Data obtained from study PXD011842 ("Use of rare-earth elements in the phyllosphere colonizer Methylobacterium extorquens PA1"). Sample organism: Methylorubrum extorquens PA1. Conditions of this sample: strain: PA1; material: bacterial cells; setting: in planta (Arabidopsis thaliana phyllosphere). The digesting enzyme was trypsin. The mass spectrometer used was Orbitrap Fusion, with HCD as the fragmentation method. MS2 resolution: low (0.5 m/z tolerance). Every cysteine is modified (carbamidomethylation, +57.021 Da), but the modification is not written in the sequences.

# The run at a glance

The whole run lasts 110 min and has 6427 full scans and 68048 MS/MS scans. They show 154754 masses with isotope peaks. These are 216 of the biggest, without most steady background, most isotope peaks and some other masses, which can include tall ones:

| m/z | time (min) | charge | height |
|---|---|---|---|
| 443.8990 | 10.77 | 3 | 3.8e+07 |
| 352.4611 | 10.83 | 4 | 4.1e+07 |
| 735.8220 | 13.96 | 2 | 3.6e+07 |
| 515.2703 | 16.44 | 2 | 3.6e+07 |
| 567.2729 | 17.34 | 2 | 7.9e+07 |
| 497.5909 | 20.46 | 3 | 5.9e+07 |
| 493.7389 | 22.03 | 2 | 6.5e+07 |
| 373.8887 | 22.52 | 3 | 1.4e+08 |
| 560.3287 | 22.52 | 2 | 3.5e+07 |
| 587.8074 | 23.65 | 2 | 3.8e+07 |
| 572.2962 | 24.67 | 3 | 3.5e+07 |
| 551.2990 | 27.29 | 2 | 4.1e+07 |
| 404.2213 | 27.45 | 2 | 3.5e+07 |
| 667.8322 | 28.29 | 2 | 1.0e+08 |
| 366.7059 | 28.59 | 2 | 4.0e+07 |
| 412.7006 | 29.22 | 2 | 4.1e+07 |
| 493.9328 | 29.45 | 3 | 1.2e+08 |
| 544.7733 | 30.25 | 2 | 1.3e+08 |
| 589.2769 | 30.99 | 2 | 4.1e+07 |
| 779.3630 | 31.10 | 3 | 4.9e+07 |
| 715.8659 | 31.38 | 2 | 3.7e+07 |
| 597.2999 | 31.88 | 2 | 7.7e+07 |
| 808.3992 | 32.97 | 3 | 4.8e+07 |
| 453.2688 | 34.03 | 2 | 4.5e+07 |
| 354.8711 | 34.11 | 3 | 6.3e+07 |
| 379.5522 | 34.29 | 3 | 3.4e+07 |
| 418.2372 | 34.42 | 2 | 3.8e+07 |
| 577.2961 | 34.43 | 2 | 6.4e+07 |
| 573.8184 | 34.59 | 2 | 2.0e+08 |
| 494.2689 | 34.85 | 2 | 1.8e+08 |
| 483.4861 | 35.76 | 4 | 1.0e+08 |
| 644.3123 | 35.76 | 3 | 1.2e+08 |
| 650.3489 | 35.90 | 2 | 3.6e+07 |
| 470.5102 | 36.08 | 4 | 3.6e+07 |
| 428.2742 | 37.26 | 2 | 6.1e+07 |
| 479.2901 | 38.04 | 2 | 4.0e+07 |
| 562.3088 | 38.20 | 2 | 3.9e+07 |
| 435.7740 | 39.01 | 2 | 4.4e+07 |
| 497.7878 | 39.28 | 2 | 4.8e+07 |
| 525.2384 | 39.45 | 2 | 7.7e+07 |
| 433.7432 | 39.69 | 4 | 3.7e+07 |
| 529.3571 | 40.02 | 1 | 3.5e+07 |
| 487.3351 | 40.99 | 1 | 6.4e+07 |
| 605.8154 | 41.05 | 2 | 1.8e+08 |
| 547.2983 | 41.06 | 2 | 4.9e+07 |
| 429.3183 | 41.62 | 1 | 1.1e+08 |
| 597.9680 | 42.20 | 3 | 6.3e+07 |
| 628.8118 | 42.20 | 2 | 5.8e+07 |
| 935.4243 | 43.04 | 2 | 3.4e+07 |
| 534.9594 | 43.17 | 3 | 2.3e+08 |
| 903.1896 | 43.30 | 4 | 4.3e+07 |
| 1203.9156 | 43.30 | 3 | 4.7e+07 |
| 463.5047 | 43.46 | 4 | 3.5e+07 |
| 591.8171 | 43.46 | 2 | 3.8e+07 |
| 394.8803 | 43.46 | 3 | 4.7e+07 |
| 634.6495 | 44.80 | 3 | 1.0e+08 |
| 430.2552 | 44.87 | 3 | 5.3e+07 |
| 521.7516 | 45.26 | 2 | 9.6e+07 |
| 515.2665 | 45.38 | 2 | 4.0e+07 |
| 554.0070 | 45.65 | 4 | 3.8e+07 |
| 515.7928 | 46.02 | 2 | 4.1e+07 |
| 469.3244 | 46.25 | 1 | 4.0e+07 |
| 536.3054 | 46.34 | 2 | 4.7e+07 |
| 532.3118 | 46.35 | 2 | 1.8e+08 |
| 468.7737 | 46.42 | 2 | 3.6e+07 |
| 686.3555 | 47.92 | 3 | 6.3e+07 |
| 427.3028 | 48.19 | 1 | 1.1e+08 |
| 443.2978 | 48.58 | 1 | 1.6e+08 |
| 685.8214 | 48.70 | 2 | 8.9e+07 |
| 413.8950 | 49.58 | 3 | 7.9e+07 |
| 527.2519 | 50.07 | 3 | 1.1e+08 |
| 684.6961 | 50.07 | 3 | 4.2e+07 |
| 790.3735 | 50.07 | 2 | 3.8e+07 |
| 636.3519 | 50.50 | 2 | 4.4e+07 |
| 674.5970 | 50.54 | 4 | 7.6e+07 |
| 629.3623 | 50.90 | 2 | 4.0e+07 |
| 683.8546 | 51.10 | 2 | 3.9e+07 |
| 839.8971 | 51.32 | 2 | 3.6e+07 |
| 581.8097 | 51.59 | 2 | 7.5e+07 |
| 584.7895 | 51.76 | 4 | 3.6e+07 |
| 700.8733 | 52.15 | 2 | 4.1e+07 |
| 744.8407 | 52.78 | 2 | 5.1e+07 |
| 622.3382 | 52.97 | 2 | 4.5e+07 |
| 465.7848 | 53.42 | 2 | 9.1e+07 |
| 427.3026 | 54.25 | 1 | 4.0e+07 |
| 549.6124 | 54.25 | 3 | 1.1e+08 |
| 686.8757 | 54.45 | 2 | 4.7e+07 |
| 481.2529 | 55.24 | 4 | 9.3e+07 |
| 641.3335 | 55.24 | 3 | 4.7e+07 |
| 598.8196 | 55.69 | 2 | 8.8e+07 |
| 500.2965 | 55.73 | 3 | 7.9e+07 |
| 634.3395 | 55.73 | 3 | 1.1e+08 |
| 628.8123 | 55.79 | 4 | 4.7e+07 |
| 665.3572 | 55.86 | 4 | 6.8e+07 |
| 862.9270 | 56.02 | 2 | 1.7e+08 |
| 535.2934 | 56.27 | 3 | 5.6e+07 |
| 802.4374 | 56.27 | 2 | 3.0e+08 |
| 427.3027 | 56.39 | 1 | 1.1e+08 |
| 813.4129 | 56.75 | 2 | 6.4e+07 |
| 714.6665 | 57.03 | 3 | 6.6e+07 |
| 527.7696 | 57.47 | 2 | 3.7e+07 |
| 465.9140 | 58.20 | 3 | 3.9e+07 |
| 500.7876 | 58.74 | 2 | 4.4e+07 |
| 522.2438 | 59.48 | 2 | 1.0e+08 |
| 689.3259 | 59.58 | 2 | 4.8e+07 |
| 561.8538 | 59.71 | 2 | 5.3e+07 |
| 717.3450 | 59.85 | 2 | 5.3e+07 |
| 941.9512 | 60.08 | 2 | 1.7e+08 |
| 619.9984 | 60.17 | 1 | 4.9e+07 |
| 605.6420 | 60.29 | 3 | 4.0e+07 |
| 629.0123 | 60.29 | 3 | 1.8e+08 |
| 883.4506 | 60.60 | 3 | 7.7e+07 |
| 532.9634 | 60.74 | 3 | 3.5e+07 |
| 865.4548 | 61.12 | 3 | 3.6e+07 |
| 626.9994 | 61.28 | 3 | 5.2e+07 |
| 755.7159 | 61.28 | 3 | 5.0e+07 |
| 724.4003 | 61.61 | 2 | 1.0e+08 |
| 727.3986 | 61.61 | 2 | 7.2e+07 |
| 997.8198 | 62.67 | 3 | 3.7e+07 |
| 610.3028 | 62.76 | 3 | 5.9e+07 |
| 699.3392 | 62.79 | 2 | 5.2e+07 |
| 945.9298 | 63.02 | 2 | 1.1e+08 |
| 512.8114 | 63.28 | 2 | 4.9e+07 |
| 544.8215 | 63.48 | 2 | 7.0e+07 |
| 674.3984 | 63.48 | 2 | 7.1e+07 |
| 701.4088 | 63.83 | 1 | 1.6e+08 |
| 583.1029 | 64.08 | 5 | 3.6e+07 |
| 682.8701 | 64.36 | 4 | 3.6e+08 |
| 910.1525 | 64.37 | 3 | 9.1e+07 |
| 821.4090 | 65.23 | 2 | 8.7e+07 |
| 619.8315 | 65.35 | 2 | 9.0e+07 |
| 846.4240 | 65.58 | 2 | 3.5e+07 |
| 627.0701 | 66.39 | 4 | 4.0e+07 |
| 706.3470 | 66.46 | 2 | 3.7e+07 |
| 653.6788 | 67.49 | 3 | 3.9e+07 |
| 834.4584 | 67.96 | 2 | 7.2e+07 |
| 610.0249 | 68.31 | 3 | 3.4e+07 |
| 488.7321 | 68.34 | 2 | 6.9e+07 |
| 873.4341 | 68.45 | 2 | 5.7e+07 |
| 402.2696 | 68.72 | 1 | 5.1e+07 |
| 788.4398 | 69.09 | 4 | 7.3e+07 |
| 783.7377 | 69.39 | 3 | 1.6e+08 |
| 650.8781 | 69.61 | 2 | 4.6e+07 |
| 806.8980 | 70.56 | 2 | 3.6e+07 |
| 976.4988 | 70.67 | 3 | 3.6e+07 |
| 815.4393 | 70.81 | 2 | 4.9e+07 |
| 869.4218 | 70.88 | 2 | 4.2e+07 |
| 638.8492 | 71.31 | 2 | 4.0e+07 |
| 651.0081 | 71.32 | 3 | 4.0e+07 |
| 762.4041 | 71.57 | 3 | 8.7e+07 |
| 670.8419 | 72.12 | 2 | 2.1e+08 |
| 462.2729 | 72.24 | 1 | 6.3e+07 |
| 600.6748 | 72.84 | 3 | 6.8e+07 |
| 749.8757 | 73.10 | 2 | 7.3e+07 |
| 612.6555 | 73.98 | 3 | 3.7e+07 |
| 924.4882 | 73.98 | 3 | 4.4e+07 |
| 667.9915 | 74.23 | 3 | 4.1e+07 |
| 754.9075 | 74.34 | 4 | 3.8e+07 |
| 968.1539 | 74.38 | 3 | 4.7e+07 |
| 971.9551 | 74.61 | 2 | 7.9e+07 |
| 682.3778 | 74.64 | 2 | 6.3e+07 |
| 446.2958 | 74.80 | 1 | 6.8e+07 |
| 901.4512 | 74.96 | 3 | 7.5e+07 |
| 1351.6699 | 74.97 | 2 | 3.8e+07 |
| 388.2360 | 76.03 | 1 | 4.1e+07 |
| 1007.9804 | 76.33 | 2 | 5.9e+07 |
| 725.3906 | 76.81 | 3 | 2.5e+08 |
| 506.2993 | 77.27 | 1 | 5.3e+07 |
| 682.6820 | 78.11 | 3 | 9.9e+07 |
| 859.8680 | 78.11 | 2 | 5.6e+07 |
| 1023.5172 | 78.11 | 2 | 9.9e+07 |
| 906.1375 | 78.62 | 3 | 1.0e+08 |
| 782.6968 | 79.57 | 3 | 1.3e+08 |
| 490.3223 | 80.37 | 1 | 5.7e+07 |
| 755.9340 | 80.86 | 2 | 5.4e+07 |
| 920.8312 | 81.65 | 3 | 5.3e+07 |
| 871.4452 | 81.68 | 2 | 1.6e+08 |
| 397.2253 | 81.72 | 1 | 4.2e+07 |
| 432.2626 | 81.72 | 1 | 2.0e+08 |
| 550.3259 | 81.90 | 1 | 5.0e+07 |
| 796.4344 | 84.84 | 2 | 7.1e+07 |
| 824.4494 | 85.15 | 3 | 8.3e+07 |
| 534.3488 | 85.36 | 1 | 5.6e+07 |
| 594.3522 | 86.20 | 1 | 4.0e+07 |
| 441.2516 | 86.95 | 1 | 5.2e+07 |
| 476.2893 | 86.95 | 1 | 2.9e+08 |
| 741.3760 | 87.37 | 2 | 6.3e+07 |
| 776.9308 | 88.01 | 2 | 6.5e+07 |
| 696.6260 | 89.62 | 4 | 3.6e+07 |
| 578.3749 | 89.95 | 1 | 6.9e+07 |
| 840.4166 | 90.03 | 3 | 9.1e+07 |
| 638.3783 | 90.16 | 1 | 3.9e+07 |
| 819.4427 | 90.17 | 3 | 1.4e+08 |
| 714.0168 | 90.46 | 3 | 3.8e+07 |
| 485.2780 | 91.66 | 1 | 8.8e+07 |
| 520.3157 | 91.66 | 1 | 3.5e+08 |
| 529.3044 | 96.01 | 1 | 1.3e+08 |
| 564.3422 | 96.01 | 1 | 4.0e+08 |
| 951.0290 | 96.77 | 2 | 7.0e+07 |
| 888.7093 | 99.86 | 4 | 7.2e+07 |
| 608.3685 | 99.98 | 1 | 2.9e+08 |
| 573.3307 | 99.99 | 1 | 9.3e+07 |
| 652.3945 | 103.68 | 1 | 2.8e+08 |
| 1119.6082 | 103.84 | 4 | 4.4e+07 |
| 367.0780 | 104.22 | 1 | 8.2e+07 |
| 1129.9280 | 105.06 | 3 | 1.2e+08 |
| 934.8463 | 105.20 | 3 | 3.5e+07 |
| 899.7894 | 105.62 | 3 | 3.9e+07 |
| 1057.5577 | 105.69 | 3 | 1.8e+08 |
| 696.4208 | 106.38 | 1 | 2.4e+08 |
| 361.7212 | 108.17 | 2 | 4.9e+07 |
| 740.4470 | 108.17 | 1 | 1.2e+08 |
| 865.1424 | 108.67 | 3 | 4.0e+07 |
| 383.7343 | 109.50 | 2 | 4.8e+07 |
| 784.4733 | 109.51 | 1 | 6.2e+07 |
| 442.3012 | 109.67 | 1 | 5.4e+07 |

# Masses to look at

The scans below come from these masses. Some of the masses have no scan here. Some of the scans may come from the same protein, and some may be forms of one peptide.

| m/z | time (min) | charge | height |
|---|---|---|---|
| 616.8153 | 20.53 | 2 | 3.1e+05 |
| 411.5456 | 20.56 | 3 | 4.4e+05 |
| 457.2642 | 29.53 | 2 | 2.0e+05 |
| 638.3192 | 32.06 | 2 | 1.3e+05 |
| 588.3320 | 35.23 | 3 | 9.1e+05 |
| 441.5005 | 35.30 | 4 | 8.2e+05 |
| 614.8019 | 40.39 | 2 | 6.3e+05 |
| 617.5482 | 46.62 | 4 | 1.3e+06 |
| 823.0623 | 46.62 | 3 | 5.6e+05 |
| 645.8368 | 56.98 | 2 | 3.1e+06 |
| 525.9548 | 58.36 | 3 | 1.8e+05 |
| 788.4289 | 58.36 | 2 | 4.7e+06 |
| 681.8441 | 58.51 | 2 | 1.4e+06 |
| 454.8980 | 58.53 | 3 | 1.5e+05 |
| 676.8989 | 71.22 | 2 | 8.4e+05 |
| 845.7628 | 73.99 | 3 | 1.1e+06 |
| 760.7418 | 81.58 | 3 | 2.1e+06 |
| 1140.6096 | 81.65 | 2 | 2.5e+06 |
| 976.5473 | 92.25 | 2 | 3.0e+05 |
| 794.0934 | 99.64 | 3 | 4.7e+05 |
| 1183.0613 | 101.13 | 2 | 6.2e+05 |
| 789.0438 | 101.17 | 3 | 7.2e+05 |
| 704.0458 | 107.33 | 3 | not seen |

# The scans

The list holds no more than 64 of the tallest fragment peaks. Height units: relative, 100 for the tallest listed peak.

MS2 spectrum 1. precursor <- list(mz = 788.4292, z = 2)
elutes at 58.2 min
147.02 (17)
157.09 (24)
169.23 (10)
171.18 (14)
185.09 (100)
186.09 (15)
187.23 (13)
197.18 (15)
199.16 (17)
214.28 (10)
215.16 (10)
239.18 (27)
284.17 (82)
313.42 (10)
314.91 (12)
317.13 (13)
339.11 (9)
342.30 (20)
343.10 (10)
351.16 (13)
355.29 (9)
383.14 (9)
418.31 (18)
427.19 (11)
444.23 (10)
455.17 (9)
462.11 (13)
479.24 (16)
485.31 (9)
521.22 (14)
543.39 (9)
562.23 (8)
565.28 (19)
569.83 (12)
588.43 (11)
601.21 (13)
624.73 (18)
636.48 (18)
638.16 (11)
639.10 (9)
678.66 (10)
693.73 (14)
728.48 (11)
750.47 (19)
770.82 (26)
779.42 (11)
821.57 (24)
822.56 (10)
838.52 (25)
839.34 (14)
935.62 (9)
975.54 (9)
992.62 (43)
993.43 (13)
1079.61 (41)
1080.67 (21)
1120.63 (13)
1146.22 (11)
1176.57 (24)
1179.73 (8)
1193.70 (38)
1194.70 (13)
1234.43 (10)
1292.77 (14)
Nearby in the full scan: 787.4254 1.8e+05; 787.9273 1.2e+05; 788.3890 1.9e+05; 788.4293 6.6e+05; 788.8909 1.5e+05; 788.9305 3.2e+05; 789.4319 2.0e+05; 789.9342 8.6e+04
Peaks accounted for: y1 (147.02) | a2 (157.09) | b2 (185.09) | b3 (284.17) | y3 (317.13) | a4 (355.29) | b4 (383.14) | y4 (418.31) | b5-H2O (479.24) | y5 (565.28) | y6 (636.48) | y7 (750.47) | precursor-H2O(2+) (779.42) | y8 (821.57) | y8 M+1 (822.56) | y9 (935.62) | y10-NH3 (975.54) | y10 (992.62) | y10 M+1 (993.43) | y11 (1079.61) | y11 M+1 (1080.67) | y12-NH3 (1176.57) | y12 (1193.70) | y12 M+1 (1194.70) | y13 (1292.77)
Best hit: ALVVNSGNANAFTGLK (prob. 99%)

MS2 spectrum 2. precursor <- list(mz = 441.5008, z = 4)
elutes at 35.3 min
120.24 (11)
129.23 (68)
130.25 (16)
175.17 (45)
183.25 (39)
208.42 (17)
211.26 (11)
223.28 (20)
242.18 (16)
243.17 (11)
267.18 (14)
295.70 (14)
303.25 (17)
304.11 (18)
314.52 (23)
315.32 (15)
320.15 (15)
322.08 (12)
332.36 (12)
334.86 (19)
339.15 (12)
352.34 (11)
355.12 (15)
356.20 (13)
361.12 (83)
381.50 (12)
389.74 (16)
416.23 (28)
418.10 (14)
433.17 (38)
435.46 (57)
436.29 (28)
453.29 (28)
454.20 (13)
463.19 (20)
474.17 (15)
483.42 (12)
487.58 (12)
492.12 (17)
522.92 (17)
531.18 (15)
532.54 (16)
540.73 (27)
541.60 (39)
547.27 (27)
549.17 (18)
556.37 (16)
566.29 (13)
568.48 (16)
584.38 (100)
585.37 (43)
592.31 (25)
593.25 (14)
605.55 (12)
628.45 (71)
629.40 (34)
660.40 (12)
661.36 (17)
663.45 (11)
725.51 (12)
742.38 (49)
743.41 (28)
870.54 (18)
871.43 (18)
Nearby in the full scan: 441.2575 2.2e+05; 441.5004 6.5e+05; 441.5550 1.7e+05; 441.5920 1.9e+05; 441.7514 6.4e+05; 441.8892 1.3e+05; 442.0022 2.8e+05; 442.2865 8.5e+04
Peaks accounted for: y1 (175.17) | y3 (361.12) | b4 (416.23) | y5 (531.18) | a6 (556.37) | b6-H2O (566.29) | b11(2+) (568.48) | b6 (584.38) | b6 M+1 (585.37) | y6 (628.45) | y6 M+1 (629.40) | y7 (742.38) | y7 M+1 (743.41) | y8 (870.54)
Best hit: KTDAPAVPLKNPGLADR (prob. 99%)

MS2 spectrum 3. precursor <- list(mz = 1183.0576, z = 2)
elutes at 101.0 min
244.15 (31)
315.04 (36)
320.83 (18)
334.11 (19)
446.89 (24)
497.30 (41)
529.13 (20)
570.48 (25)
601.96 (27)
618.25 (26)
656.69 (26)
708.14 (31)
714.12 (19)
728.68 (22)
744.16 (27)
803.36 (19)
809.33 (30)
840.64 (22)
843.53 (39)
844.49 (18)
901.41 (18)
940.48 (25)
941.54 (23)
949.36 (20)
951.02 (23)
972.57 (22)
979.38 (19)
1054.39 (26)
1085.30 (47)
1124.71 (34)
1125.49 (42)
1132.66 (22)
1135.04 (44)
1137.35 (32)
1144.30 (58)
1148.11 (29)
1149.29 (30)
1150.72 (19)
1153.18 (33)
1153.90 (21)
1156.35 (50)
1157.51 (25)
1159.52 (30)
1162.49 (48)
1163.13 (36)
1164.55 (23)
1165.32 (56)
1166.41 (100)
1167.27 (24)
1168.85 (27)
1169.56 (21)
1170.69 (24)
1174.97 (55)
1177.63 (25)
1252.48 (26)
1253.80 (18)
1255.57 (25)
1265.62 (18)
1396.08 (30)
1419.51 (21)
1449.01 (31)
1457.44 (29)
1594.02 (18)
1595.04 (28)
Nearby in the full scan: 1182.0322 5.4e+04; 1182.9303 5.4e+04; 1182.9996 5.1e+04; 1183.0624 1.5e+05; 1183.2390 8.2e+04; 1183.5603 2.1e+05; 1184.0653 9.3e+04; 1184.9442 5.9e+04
Peaks accounted for: y2 (244.15) | b4 (315.04) | b6-H2O (497.30) | y6 (708.14) | a8 (744.16) | y7 (809.33) | b9 (843.53) | b9 M+1 (844.49) | y8 (940.48) | y20(2+) (1054.39) | y10 (1124.71) | precursor-NH3(2+) (1174.97) | y11 (1252.48)
Best hit: AEGGAEAWAQAAQAIMTTDTFPK (prob. 90%)

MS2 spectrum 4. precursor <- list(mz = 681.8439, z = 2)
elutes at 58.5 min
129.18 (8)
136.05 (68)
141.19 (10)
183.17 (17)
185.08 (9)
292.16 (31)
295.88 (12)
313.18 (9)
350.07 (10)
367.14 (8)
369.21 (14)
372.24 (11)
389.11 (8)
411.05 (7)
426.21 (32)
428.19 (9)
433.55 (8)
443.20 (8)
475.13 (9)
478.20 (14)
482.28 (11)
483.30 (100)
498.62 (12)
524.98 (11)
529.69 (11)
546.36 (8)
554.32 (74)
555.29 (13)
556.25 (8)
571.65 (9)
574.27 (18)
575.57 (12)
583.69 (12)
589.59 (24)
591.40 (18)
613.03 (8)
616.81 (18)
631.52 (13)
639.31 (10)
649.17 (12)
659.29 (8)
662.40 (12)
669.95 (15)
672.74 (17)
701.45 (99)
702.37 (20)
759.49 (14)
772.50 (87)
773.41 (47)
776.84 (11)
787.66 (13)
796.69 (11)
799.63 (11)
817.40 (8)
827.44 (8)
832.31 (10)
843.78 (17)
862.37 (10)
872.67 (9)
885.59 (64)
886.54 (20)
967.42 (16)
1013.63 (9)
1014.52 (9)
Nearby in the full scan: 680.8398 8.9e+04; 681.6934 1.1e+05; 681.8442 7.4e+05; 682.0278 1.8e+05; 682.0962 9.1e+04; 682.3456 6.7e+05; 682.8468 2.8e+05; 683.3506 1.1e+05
Peaks accounted for: immonium Y (136.05) | b3 (350.07) | y3 (369.21) | y4 (426.21) | b4 (478.20) | y5 (483.30) | y6 (554.32) | y6 M+1 (555.29) | b5-NH3 (574.27) | b5 (591.40) | b6 (662.40) | precursor-H2O(2+) (672.74) | y7 (701.45) | y7 M+1 (702.37) | y8 (772.50) | y8 M+1 (773.41) | b8-H2O (862.37) | y9 (885.59) | y9 M+1 (886.54) | y10 (1013.63)
Best hit: ADYQLAFAGGPPR (prob. 99%)

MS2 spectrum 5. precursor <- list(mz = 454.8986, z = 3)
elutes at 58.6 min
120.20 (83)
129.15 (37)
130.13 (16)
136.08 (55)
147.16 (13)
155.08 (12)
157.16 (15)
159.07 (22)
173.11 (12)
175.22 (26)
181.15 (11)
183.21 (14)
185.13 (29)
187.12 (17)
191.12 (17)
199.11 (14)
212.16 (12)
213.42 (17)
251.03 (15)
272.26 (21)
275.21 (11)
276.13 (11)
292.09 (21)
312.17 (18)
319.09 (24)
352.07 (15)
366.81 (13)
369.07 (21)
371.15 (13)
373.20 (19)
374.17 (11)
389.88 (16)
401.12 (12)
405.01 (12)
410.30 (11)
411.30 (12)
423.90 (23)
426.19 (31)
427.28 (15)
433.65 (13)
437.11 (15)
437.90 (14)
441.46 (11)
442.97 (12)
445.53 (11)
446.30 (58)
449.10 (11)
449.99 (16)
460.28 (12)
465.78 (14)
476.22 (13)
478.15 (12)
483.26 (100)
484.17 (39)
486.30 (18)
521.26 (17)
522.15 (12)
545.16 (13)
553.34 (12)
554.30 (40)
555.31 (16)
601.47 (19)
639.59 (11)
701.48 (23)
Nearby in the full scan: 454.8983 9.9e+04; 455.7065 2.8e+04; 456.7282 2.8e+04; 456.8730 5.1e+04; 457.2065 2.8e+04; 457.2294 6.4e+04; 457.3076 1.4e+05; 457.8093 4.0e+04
Same neutral mass as scan 4, in a different charge state and at about the same time. Shared peaks include scan 4's b4, y3, y4, y5, y6 and y7.
Peaks accounted for: immonium F (120.20) | immonium Y (136.08) | a2 (159.07) | y1 (175.22) | b2 (187.12) | y2 (272.26) | y3 (369.07) | y4 (426.19) | precursor-H2O(3+) (449.10) | b4 (478.15) | y5 (483.26) | y5 M+1 (484.17) | y6 (554.30) | y6 M+1 (555.31) | y7 (701.48)
Best hit: ADYQLAFAGGPPR (prob. 99%)

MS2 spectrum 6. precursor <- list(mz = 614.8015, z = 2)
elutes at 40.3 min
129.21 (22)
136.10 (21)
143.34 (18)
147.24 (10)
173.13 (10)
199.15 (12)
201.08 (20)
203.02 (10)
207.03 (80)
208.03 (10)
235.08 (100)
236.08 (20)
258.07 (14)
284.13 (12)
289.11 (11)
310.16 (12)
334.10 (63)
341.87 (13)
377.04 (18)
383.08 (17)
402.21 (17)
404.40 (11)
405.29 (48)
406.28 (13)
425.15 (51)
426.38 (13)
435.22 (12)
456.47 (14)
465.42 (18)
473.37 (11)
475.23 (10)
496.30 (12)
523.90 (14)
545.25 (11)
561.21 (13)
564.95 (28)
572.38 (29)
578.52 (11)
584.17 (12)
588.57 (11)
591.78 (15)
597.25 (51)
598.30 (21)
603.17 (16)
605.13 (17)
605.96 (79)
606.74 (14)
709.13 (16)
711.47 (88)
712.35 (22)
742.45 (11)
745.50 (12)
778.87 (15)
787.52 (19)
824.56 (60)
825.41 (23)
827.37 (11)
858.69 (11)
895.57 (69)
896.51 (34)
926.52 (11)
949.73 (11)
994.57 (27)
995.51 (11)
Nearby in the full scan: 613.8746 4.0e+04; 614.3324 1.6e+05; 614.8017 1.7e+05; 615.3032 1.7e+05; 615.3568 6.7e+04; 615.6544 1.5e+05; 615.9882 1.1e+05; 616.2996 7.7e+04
Peaks accounted for: immonium Y (136.10) | a2 (207.03) | b2 (235.08) | b3 (334.10) | b4 (405.29) | b4 M+1 (406.28) | y3 (425.15) | y5 (597.25) | y5 M+1 (598.30) | precursor-H2O(2+) (605.96) | y6 (711.47) | y6 M+1 (712.35) | b8-NH3 (787.52) | y7 (824.56) | y7 M+1 (825.41) | y8 (895.57) | y8 M+1 (896.51) | y9 (994.57) | y9 M+1 (995.51)
Best hit: AYVAINGDYRS (prob. 99%)

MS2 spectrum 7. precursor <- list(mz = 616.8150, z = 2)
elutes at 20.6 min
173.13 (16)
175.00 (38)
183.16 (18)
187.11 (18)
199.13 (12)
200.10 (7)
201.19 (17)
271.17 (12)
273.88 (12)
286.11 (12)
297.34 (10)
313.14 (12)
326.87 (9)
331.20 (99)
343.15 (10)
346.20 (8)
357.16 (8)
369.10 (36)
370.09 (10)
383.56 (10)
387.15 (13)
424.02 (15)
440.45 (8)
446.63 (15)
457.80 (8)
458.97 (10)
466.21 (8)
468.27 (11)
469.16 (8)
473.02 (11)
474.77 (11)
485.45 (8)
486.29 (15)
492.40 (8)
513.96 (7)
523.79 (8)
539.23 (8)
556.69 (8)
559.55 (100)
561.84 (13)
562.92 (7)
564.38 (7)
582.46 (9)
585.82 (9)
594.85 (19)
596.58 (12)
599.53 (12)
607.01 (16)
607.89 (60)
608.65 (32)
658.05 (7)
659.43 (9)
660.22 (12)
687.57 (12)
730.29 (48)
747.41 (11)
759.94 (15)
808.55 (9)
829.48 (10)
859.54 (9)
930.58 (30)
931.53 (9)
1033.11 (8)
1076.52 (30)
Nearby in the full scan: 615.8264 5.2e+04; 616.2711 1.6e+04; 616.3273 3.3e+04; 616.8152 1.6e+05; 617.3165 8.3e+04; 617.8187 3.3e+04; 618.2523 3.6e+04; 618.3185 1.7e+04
Peaks accounted for: y1 (175.00) | b2 (187.11) | b3 (286.11) | y2-H2O (313.14) | y2 (331.20) | b4-H2O (369.10) | b4-H2O M+1 (370.09) | b4 (387.15) | y7(2+) (424.02) | b5-H2O (468.27) | b5 (486.29) | y9(2+) (523.79) | b6-H2O (539.23) | y10(2+) (559.55) | precursor-H2O(2+) (607.89) | y6 (747.41)
Best hit: DAVTVAETDRR (prob. 99%)

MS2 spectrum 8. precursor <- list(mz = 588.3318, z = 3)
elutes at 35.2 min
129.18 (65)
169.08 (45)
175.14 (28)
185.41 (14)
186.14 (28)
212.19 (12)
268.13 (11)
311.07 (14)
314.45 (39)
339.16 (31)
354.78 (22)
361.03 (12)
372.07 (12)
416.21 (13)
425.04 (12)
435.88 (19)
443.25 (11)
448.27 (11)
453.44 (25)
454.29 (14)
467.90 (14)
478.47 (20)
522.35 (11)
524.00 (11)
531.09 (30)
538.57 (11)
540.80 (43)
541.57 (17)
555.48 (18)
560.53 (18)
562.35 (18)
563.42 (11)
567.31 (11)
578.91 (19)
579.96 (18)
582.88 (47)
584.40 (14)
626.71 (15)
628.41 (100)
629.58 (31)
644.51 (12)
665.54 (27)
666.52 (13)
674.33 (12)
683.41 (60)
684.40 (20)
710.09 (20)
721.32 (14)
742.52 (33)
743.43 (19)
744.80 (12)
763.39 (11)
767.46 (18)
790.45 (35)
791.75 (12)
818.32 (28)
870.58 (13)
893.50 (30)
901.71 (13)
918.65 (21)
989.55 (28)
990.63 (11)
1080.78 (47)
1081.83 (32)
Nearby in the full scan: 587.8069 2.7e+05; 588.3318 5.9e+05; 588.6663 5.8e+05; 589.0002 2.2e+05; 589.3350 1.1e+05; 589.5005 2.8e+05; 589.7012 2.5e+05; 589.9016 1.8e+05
The same neutral mass as scan 2, in a different charge state and at about the same time. Recurring here: that scan's b4, b6, y1, y6, y7 and y8.
Peaks accounted for: y1 (175.14) | b2-H2O (212.19) | b4 (416.21) | y8(2+) (435.88) | y10(2+) (540.80) | b6-NH3 (567.31) | b6 (584.40) | y6 (628.41) | y6 M+1 (629.58) | y13(2+) (674.33) | b7 (683.41) | b7 M+1 (684.40) | y14(2+) (710.09) | y7 (742.52) | y7 M+1 (743.43) | y15(2+) (767.46) | y16(2+) (818.32) | y8 (870.58) | b9 (893.50) | y10 (1080.78) | y10 M+1 (1081.83)
Best hit: KTDAPAVPLKNPGLADR (prob. 99%)

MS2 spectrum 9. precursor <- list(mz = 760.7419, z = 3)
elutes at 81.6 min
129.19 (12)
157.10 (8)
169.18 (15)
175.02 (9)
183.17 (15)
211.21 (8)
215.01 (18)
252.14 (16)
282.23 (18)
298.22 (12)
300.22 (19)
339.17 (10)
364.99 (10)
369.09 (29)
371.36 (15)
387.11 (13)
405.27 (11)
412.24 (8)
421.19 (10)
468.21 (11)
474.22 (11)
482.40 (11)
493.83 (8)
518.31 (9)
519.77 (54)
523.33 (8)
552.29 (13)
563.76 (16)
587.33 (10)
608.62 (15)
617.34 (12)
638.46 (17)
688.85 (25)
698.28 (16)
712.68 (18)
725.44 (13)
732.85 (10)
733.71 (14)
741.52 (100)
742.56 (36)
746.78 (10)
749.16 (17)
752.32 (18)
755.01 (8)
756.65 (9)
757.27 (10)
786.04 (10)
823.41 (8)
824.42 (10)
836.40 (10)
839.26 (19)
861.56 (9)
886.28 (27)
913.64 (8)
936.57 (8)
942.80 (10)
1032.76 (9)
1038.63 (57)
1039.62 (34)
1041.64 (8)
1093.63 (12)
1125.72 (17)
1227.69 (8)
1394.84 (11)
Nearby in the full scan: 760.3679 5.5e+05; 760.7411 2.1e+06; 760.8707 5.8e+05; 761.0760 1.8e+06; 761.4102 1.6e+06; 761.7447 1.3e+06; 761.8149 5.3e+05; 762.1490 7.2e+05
Peaks accounted for: b2 or y1 (175.02) | y7(2+) (371.36) | b4-H2O (387.11) | b4 (405.27) | b5 (518.31) | y10(2+) (519.77) | y11(2+) (563.76) | b6-H2O (587.33) | y14(2+) (698.28) | y15(2+) (733.71) | y7 (741.52) | y7 M+1 (742.56) | precursor-H2O(3+) (755.01) | y10 (1038.63) | y10 M+1 (1039.62) | y11 (1125.72) | y14 (1394.84)
Best hit: SSTEISPLAPATSPSLPEIAGVR (prob. 90%)

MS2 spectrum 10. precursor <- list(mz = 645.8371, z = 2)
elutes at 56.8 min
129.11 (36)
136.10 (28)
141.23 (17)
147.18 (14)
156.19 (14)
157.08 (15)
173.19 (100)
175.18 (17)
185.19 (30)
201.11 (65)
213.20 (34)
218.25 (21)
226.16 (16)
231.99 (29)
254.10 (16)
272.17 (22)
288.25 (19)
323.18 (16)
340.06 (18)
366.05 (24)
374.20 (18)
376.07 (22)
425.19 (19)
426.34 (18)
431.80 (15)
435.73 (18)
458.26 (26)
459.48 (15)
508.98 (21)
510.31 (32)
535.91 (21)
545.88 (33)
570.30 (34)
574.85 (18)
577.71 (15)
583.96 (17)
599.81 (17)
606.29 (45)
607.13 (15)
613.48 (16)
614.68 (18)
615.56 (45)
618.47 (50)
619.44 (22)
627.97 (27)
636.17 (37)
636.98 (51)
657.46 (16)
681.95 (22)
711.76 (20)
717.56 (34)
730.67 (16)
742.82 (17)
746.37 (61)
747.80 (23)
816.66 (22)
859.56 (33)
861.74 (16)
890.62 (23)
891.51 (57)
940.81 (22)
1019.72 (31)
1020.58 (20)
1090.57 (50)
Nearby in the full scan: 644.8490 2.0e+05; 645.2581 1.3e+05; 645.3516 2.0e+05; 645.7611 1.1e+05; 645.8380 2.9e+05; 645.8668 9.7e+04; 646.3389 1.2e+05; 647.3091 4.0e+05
Peaks accounted for: y1-H2O (157.08) | a2 (173.19) | y1 (175.18) | b2 (201.11) | b3-H2O (254.10) | b3 (272.17) | y2 (288.25) | y4 (458.26) | y8(2+) (510.31) | y9(2+) (545.88) | y5 (618.47) | y5 M+1 (619.44) | precursor-H2O(2+) (636.98) | y6 (746.37) | y7 (859.56) | b8 (890.62) | y8 (1019.72) | y8 M+1 (1020.58) | y9 (1090.57)
Best hit: SIACLQCGLIR (prob. 99%)

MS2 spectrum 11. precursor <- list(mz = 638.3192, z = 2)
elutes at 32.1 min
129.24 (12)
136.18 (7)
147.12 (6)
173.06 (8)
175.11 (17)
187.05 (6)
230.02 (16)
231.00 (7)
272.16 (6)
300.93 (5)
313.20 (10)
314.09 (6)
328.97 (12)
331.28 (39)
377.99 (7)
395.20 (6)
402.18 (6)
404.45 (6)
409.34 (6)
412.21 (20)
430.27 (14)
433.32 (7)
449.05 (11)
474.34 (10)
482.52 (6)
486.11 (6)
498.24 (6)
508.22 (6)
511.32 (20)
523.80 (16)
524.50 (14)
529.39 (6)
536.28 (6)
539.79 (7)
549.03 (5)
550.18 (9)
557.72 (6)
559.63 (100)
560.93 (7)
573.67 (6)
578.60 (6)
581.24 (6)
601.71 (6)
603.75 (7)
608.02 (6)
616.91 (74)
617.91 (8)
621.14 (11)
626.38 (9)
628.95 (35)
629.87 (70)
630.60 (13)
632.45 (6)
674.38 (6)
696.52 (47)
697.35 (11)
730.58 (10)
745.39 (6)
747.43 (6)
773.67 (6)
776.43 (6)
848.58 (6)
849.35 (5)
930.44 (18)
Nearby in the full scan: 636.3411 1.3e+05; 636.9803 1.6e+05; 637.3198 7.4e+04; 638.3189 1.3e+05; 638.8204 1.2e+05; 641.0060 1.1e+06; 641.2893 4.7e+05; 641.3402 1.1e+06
Compared with scan 7, this peptide measures about 43.01 Da heavier. The peaks in common include scan 7's y1, y2, y6, y9(2+) and y10(2+). Shifted by that mass: scan 7's b2 to 230.02, b3 to 328.97, b4 to 430.27.
Peaks accounted for: y1 (175.11) | b2 (230.02) | y2-H2O (313.20) | b3 (328.97) | y2 (331.28) | a4 (402.18) | b4-H2O (412.21) | b4 (430.27) | y8(2+) (474.34) | b5-H2O (511.32) | y9(2+) (523.80) | y10(2+) (559.63) | precursor-H2O(2+) (628.95) | y6 (747.43) | y8-NH3 (930.44)
Best hit: (+43.01)-DAVTVAETDRR (prob. 85%)

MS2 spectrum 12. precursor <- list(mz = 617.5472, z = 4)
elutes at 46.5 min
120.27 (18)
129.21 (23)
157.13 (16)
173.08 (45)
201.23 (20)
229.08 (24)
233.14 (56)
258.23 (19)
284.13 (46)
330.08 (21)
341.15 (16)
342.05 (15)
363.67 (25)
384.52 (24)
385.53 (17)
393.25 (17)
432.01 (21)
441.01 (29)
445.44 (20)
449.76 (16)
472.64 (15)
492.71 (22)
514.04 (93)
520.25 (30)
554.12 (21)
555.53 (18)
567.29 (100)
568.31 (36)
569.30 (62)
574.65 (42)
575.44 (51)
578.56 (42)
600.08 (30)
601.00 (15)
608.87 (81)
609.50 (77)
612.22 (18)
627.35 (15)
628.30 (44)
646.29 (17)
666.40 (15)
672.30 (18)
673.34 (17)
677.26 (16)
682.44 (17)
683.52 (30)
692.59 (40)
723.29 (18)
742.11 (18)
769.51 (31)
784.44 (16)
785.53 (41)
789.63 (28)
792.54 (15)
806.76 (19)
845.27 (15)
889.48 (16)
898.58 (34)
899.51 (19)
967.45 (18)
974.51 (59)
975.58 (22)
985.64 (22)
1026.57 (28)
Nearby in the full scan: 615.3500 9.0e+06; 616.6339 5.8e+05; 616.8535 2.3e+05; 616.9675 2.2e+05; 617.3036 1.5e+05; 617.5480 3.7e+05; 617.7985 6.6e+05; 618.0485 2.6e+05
Peaks accounted for: b2 (173.08) | b3-H2O or y5(2+) (284.13) | b4-H2O (341.15) | b8(2+) (393.25) | y10(2+) (514.04) | y5 (567.29) | y5 M+1 (568.31) | y11(2+) (578.56) | b7 (672.30) | y6 (682.44) | y13(2+) (692.59) | y14(2+) (742.11) | y7 (769.51) | b8 or b16(2+) (785.53) | y15(2+) (792.54) | y8 or y17(2+) (898.58) | b10 (985.64) | y10 (1026.57)
Best hit: DGEGANKLVTVEVEGAESDPSAHR (prob. 99%)

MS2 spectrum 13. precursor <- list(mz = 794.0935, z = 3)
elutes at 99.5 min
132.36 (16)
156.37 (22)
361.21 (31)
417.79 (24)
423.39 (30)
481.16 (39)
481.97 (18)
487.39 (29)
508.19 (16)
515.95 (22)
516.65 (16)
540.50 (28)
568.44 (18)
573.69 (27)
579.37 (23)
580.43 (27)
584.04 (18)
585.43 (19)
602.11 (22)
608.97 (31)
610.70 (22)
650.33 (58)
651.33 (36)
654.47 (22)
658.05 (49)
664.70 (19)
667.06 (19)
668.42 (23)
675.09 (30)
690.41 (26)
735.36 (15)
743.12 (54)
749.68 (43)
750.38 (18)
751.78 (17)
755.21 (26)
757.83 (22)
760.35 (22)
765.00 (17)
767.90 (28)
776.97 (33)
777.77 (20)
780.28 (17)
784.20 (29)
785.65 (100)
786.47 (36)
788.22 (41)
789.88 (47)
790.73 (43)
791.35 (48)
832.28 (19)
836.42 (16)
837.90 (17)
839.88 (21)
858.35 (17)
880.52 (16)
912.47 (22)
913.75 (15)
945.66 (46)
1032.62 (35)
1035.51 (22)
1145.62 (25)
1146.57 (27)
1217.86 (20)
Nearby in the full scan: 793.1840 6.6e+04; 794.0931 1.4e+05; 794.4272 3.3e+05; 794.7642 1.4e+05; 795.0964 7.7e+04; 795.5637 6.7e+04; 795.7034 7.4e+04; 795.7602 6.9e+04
Peaks accounted for: y3 (423.39) | b4 (487.39) | b5-H2O (568.44) | b10(2+) (573.69) | y5 (579.37) | b11(2+) (608.97) | y6 (650.33) | b12-H2O(2+) (664.70) | y13(2+) (675.09) | y7 (749.68) | y15(2+) (760.35) | precursor-H2O(3+) (788.22) | b9 (1032.62) | y10 (1035.51) | b10 (1145.62)
Best hit: NRTDVLYVALAEGTQVAGVFTR (prob. 99%)

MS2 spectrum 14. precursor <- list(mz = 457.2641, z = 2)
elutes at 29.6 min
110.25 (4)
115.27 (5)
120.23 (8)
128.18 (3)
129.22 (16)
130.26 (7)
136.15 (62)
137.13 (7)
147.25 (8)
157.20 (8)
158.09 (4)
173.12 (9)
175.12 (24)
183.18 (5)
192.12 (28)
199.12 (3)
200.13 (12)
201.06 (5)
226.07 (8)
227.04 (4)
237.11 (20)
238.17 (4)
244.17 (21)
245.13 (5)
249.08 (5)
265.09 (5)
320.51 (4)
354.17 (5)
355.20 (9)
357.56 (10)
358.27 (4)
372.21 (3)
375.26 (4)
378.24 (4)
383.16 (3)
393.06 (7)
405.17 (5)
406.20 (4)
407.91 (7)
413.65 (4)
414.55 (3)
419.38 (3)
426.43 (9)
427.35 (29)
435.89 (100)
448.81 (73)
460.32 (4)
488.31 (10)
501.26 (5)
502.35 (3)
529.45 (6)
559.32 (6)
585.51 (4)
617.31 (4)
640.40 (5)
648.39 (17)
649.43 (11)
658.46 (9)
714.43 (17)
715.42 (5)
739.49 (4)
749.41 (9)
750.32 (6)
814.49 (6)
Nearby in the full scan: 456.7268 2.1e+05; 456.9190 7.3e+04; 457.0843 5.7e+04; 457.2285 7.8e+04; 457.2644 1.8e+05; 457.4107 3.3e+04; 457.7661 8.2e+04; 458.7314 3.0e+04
Peaks accounted for: y1-H2O (157.20) | y1 (175.12) | b1 (200.13) | y3 (375.26) | y4 (488.31) | y5 (617.31) | b5 (640.40) | y6 (714.43) | y6 M+1 (715.42) | b6 (739.49)
Best hit: (+43.01)-RPEITVR (prob. 75%)

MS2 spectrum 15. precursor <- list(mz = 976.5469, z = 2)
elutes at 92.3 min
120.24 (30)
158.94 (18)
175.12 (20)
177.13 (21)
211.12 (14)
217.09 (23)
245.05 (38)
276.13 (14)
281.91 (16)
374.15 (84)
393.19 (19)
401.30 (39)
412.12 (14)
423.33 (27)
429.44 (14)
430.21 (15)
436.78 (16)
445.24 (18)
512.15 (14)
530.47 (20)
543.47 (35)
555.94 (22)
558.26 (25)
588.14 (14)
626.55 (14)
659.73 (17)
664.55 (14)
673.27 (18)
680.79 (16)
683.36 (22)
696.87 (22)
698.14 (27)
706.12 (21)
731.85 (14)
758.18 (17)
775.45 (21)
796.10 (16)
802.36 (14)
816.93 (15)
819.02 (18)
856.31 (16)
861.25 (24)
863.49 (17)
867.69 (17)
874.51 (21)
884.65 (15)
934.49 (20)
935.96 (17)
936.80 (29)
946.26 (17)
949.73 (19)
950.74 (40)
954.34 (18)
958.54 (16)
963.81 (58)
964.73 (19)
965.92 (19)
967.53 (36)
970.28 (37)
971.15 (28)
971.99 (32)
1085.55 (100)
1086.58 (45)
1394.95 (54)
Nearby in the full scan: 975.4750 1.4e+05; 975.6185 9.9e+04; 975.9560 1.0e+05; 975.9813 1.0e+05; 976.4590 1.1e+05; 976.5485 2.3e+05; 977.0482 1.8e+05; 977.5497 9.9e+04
Peaks accounted for: immonium F (120.24) | y1 (175.12) | a4 (401.30) | b4 (429.44) | y4 (430.21) | y5 (543.47) | b5 (558.26) | y13(2+) (698.14) | b8 (867.69) | y8 (874.51) | y16(2+) (884.65) | precursor-H2O(2+) (967.53) | y10 (1085.55) | y10 M+1 (1086.58) | y13 (1394.95)
Best hit: ALPFEPLVPNETTIAAIR (prob. 99%)

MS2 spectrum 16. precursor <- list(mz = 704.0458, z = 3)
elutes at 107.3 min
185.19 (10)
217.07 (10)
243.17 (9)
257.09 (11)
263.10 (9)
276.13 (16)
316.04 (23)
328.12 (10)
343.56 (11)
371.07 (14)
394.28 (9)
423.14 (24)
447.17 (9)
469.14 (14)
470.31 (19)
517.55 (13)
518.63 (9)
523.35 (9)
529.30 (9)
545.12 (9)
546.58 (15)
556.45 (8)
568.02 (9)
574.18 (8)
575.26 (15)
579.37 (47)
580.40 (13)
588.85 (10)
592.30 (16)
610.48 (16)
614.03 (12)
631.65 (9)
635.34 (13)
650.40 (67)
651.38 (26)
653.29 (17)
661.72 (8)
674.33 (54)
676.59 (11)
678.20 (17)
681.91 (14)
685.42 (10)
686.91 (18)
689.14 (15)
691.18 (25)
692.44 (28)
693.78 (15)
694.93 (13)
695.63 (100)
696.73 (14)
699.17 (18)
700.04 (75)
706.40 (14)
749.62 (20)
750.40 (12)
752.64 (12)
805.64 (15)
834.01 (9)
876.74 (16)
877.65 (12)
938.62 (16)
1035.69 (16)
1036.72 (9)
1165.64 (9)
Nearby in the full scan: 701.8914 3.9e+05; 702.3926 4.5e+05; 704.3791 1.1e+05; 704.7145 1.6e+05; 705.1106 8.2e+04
Relative to scan 13, this peptide measures about 270.14 Da lighter. The peaks in common include that scan's y3, y5, y6, y7 and y10. Moved by the same mass: that scan's b4 to 217.07 (b2 here).
Peaks accounted for: b2 (217.07) | y2 (276.13) | b3 (316.04) | y3 (423.14) | y5 (579.37) | y5 M+1 (580.40) | b5 (592.30) | y6 (650.40) | y6 M+1 (651.38) | b6 (691.18) | y7 (749.62) | y10 (1035.69) | y10 M+1 (1036.72)
Best hit: TDVLYVALAEGTQVAGVFTR (prob. 99%)

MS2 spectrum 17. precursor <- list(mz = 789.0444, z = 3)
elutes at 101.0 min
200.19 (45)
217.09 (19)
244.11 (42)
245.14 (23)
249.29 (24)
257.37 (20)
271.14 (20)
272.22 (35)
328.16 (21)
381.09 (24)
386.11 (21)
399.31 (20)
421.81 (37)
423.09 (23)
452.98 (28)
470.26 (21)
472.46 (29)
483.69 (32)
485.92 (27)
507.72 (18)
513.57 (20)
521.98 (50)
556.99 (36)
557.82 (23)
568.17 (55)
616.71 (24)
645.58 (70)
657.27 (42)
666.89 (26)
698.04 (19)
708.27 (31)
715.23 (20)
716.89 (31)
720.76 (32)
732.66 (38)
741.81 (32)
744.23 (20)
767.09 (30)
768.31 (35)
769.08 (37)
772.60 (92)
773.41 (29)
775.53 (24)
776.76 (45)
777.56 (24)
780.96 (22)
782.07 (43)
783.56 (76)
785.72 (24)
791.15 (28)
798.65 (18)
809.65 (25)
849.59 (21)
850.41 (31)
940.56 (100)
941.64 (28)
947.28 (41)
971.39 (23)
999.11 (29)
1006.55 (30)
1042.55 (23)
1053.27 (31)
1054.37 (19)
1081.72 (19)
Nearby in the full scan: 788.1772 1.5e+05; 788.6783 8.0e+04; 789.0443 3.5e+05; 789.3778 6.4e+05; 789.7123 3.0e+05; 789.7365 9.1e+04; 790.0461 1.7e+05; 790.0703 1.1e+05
The same neutral mass as scan 3, at another charge and at about the same time. Shared peaks include that scan's y2, y6 and y8.
Peaks accounted for: y2 (244.11) | b5 (386.11) | b11(2+) (521.98) | b7-H2O (568.17) | b14(2+) (657.27) | y13(2+) (698.04) | y6 (708.27) | y8 (940.56) | y8 M+1 (941.64) | b10 (971.39) | b11 (1042.55) | y9 (1053.27)
Best hit: AEGGAEAWAQAAQAIMTTDTFPK (prob. 90%)

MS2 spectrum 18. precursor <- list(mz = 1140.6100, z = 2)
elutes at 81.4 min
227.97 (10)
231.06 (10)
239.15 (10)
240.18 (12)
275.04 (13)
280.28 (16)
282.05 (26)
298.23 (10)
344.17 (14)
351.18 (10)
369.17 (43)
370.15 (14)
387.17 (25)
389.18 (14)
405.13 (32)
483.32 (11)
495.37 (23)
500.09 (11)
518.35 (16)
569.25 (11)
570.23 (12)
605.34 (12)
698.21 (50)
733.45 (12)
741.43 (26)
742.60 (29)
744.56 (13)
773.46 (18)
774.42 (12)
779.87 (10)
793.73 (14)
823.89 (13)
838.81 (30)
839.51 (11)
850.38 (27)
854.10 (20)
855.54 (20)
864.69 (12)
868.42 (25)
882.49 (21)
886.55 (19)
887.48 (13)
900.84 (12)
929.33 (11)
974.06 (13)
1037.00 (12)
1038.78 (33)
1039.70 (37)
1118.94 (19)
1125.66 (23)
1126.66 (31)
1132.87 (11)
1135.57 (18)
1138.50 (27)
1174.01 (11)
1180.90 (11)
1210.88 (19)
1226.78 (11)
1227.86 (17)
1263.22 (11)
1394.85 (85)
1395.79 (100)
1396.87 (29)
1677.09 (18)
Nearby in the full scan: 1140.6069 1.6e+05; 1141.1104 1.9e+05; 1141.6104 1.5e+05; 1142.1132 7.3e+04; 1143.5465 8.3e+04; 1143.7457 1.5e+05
Same neutral mass as scan 9, at another charge and at about the same time. Recurring here: scan 9's b4, b5, y7, y10, y11, y14, y14(2+) and y15(2+).
Peaks accounted for: b4-H2O (387.17) | b4 (405.13) | b5-H2O (500.09) | b5 (518.35) | b6 (605.34) | y14(2+) (698.21) | y15(2+) (733.45) | y7 (741.43) | y17(2+) (838.81) | b9-H2O (868.42) | b9 (886.55) | b9 M+1 (887.48) | y10 (1038.78) | y11 (1125.66) | y12 (1226.78) | y14 (1394.85)
Best hit: SSTEISPLAPATSPSLPEIAGVR (prob. 90%)

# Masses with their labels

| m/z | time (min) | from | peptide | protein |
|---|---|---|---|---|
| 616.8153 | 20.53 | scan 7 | DAVTVAETDRR | Class I SAM-dependent methyltransferase (A0AAX3WLL0) |
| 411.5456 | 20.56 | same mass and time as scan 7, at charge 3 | DAVTVAETDRR | Class I SAM-dependent methyltransferase (A0AAX3WLL0) |
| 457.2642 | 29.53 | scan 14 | (+43.01)-RPEITVR (uncertain) | argJ, if the peptide is right |
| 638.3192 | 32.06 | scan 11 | (+43.01)-DAVTVAETDRR | Class I SAM-dependent methyltransferase (A0AAX3WLL0) |
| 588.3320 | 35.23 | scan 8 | KTDAPAVPLKNPGLADR | Class I SAM-dependent methyltransferase (A0AAX3WLL0) |
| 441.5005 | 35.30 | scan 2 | KTDAPAVPLKNPGLADR | Class I SAM-dependent methyltransferase (A0AAX3WLL0) |
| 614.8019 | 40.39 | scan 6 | AYVAINGDYRS | argJ |
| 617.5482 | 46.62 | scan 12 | DGEGANKLVTVEVEGAESDPSAHR | argJ |
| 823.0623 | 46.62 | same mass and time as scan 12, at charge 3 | DGEGANKLVTVEVEGAESDPSAHR | argJ |
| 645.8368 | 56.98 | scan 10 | SIACLQCGLIR | Class I SAM-dependent methyltransferase (A0AAX3WLL0) |
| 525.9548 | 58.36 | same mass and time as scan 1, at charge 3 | ALVVNSGNANAFTGLK | argJ |
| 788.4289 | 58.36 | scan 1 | ALVVNSGNANAFTGLK | argJ |
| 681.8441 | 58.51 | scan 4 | ADYQLAFAGGPPR | Class I SAM-dependent methyltransferase (A0AAX3WLL0) |
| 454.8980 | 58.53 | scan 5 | ADYQLAFAGGPPR | Class I SAM-dependent methyltransferase (A0AAX3WLL0) |
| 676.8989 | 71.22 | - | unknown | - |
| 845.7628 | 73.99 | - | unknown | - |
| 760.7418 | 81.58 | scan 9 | SSTEISPLAPATSPSLPEIAGVR | argJ |
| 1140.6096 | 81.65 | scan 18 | SSTEISPLAPATSPSLPEIAGVR | argJ |
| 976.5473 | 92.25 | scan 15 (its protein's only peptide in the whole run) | ALPFEPLVPNETTIAAIR | dinJ (rests on one peptide) |
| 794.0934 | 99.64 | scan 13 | NRTDVLYVALAEGTQVAGVFTR | argJ |
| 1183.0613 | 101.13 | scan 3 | AEGGAEAWAQAAQAIMTTDTFPK | argJ |
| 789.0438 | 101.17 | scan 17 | AEGGAEAWAQAAQAIMTTDTFPK | argJ |
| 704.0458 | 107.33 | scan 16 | TDVLYVALAEGTQVAGVFTR | argJ |

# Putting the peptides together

- Scans 1, 3, 6, 9, 12, 13, 16, 17 and 18: 7 peptides of Arginine biosynthesis bifunctional protein ArgJ (argJ, B7KZ22, Methylorubrum extorquens). These scans cover residues 2-24, 36-57, 80-95, 146-168, 284-307 and 404-414 of its 414 residues. Scan 14 may belong here too.
- Scans 2, 4, 5, 7, 8, 10 and 11: 4 peptides of Class I SAM-dependent methyltransferase (KEC54_08535, A0AAX3WLL0, Methylorubrum extorquens). These scans cover residues 33-43, 49-59, 79-91 and 264-280 of its 323 residues.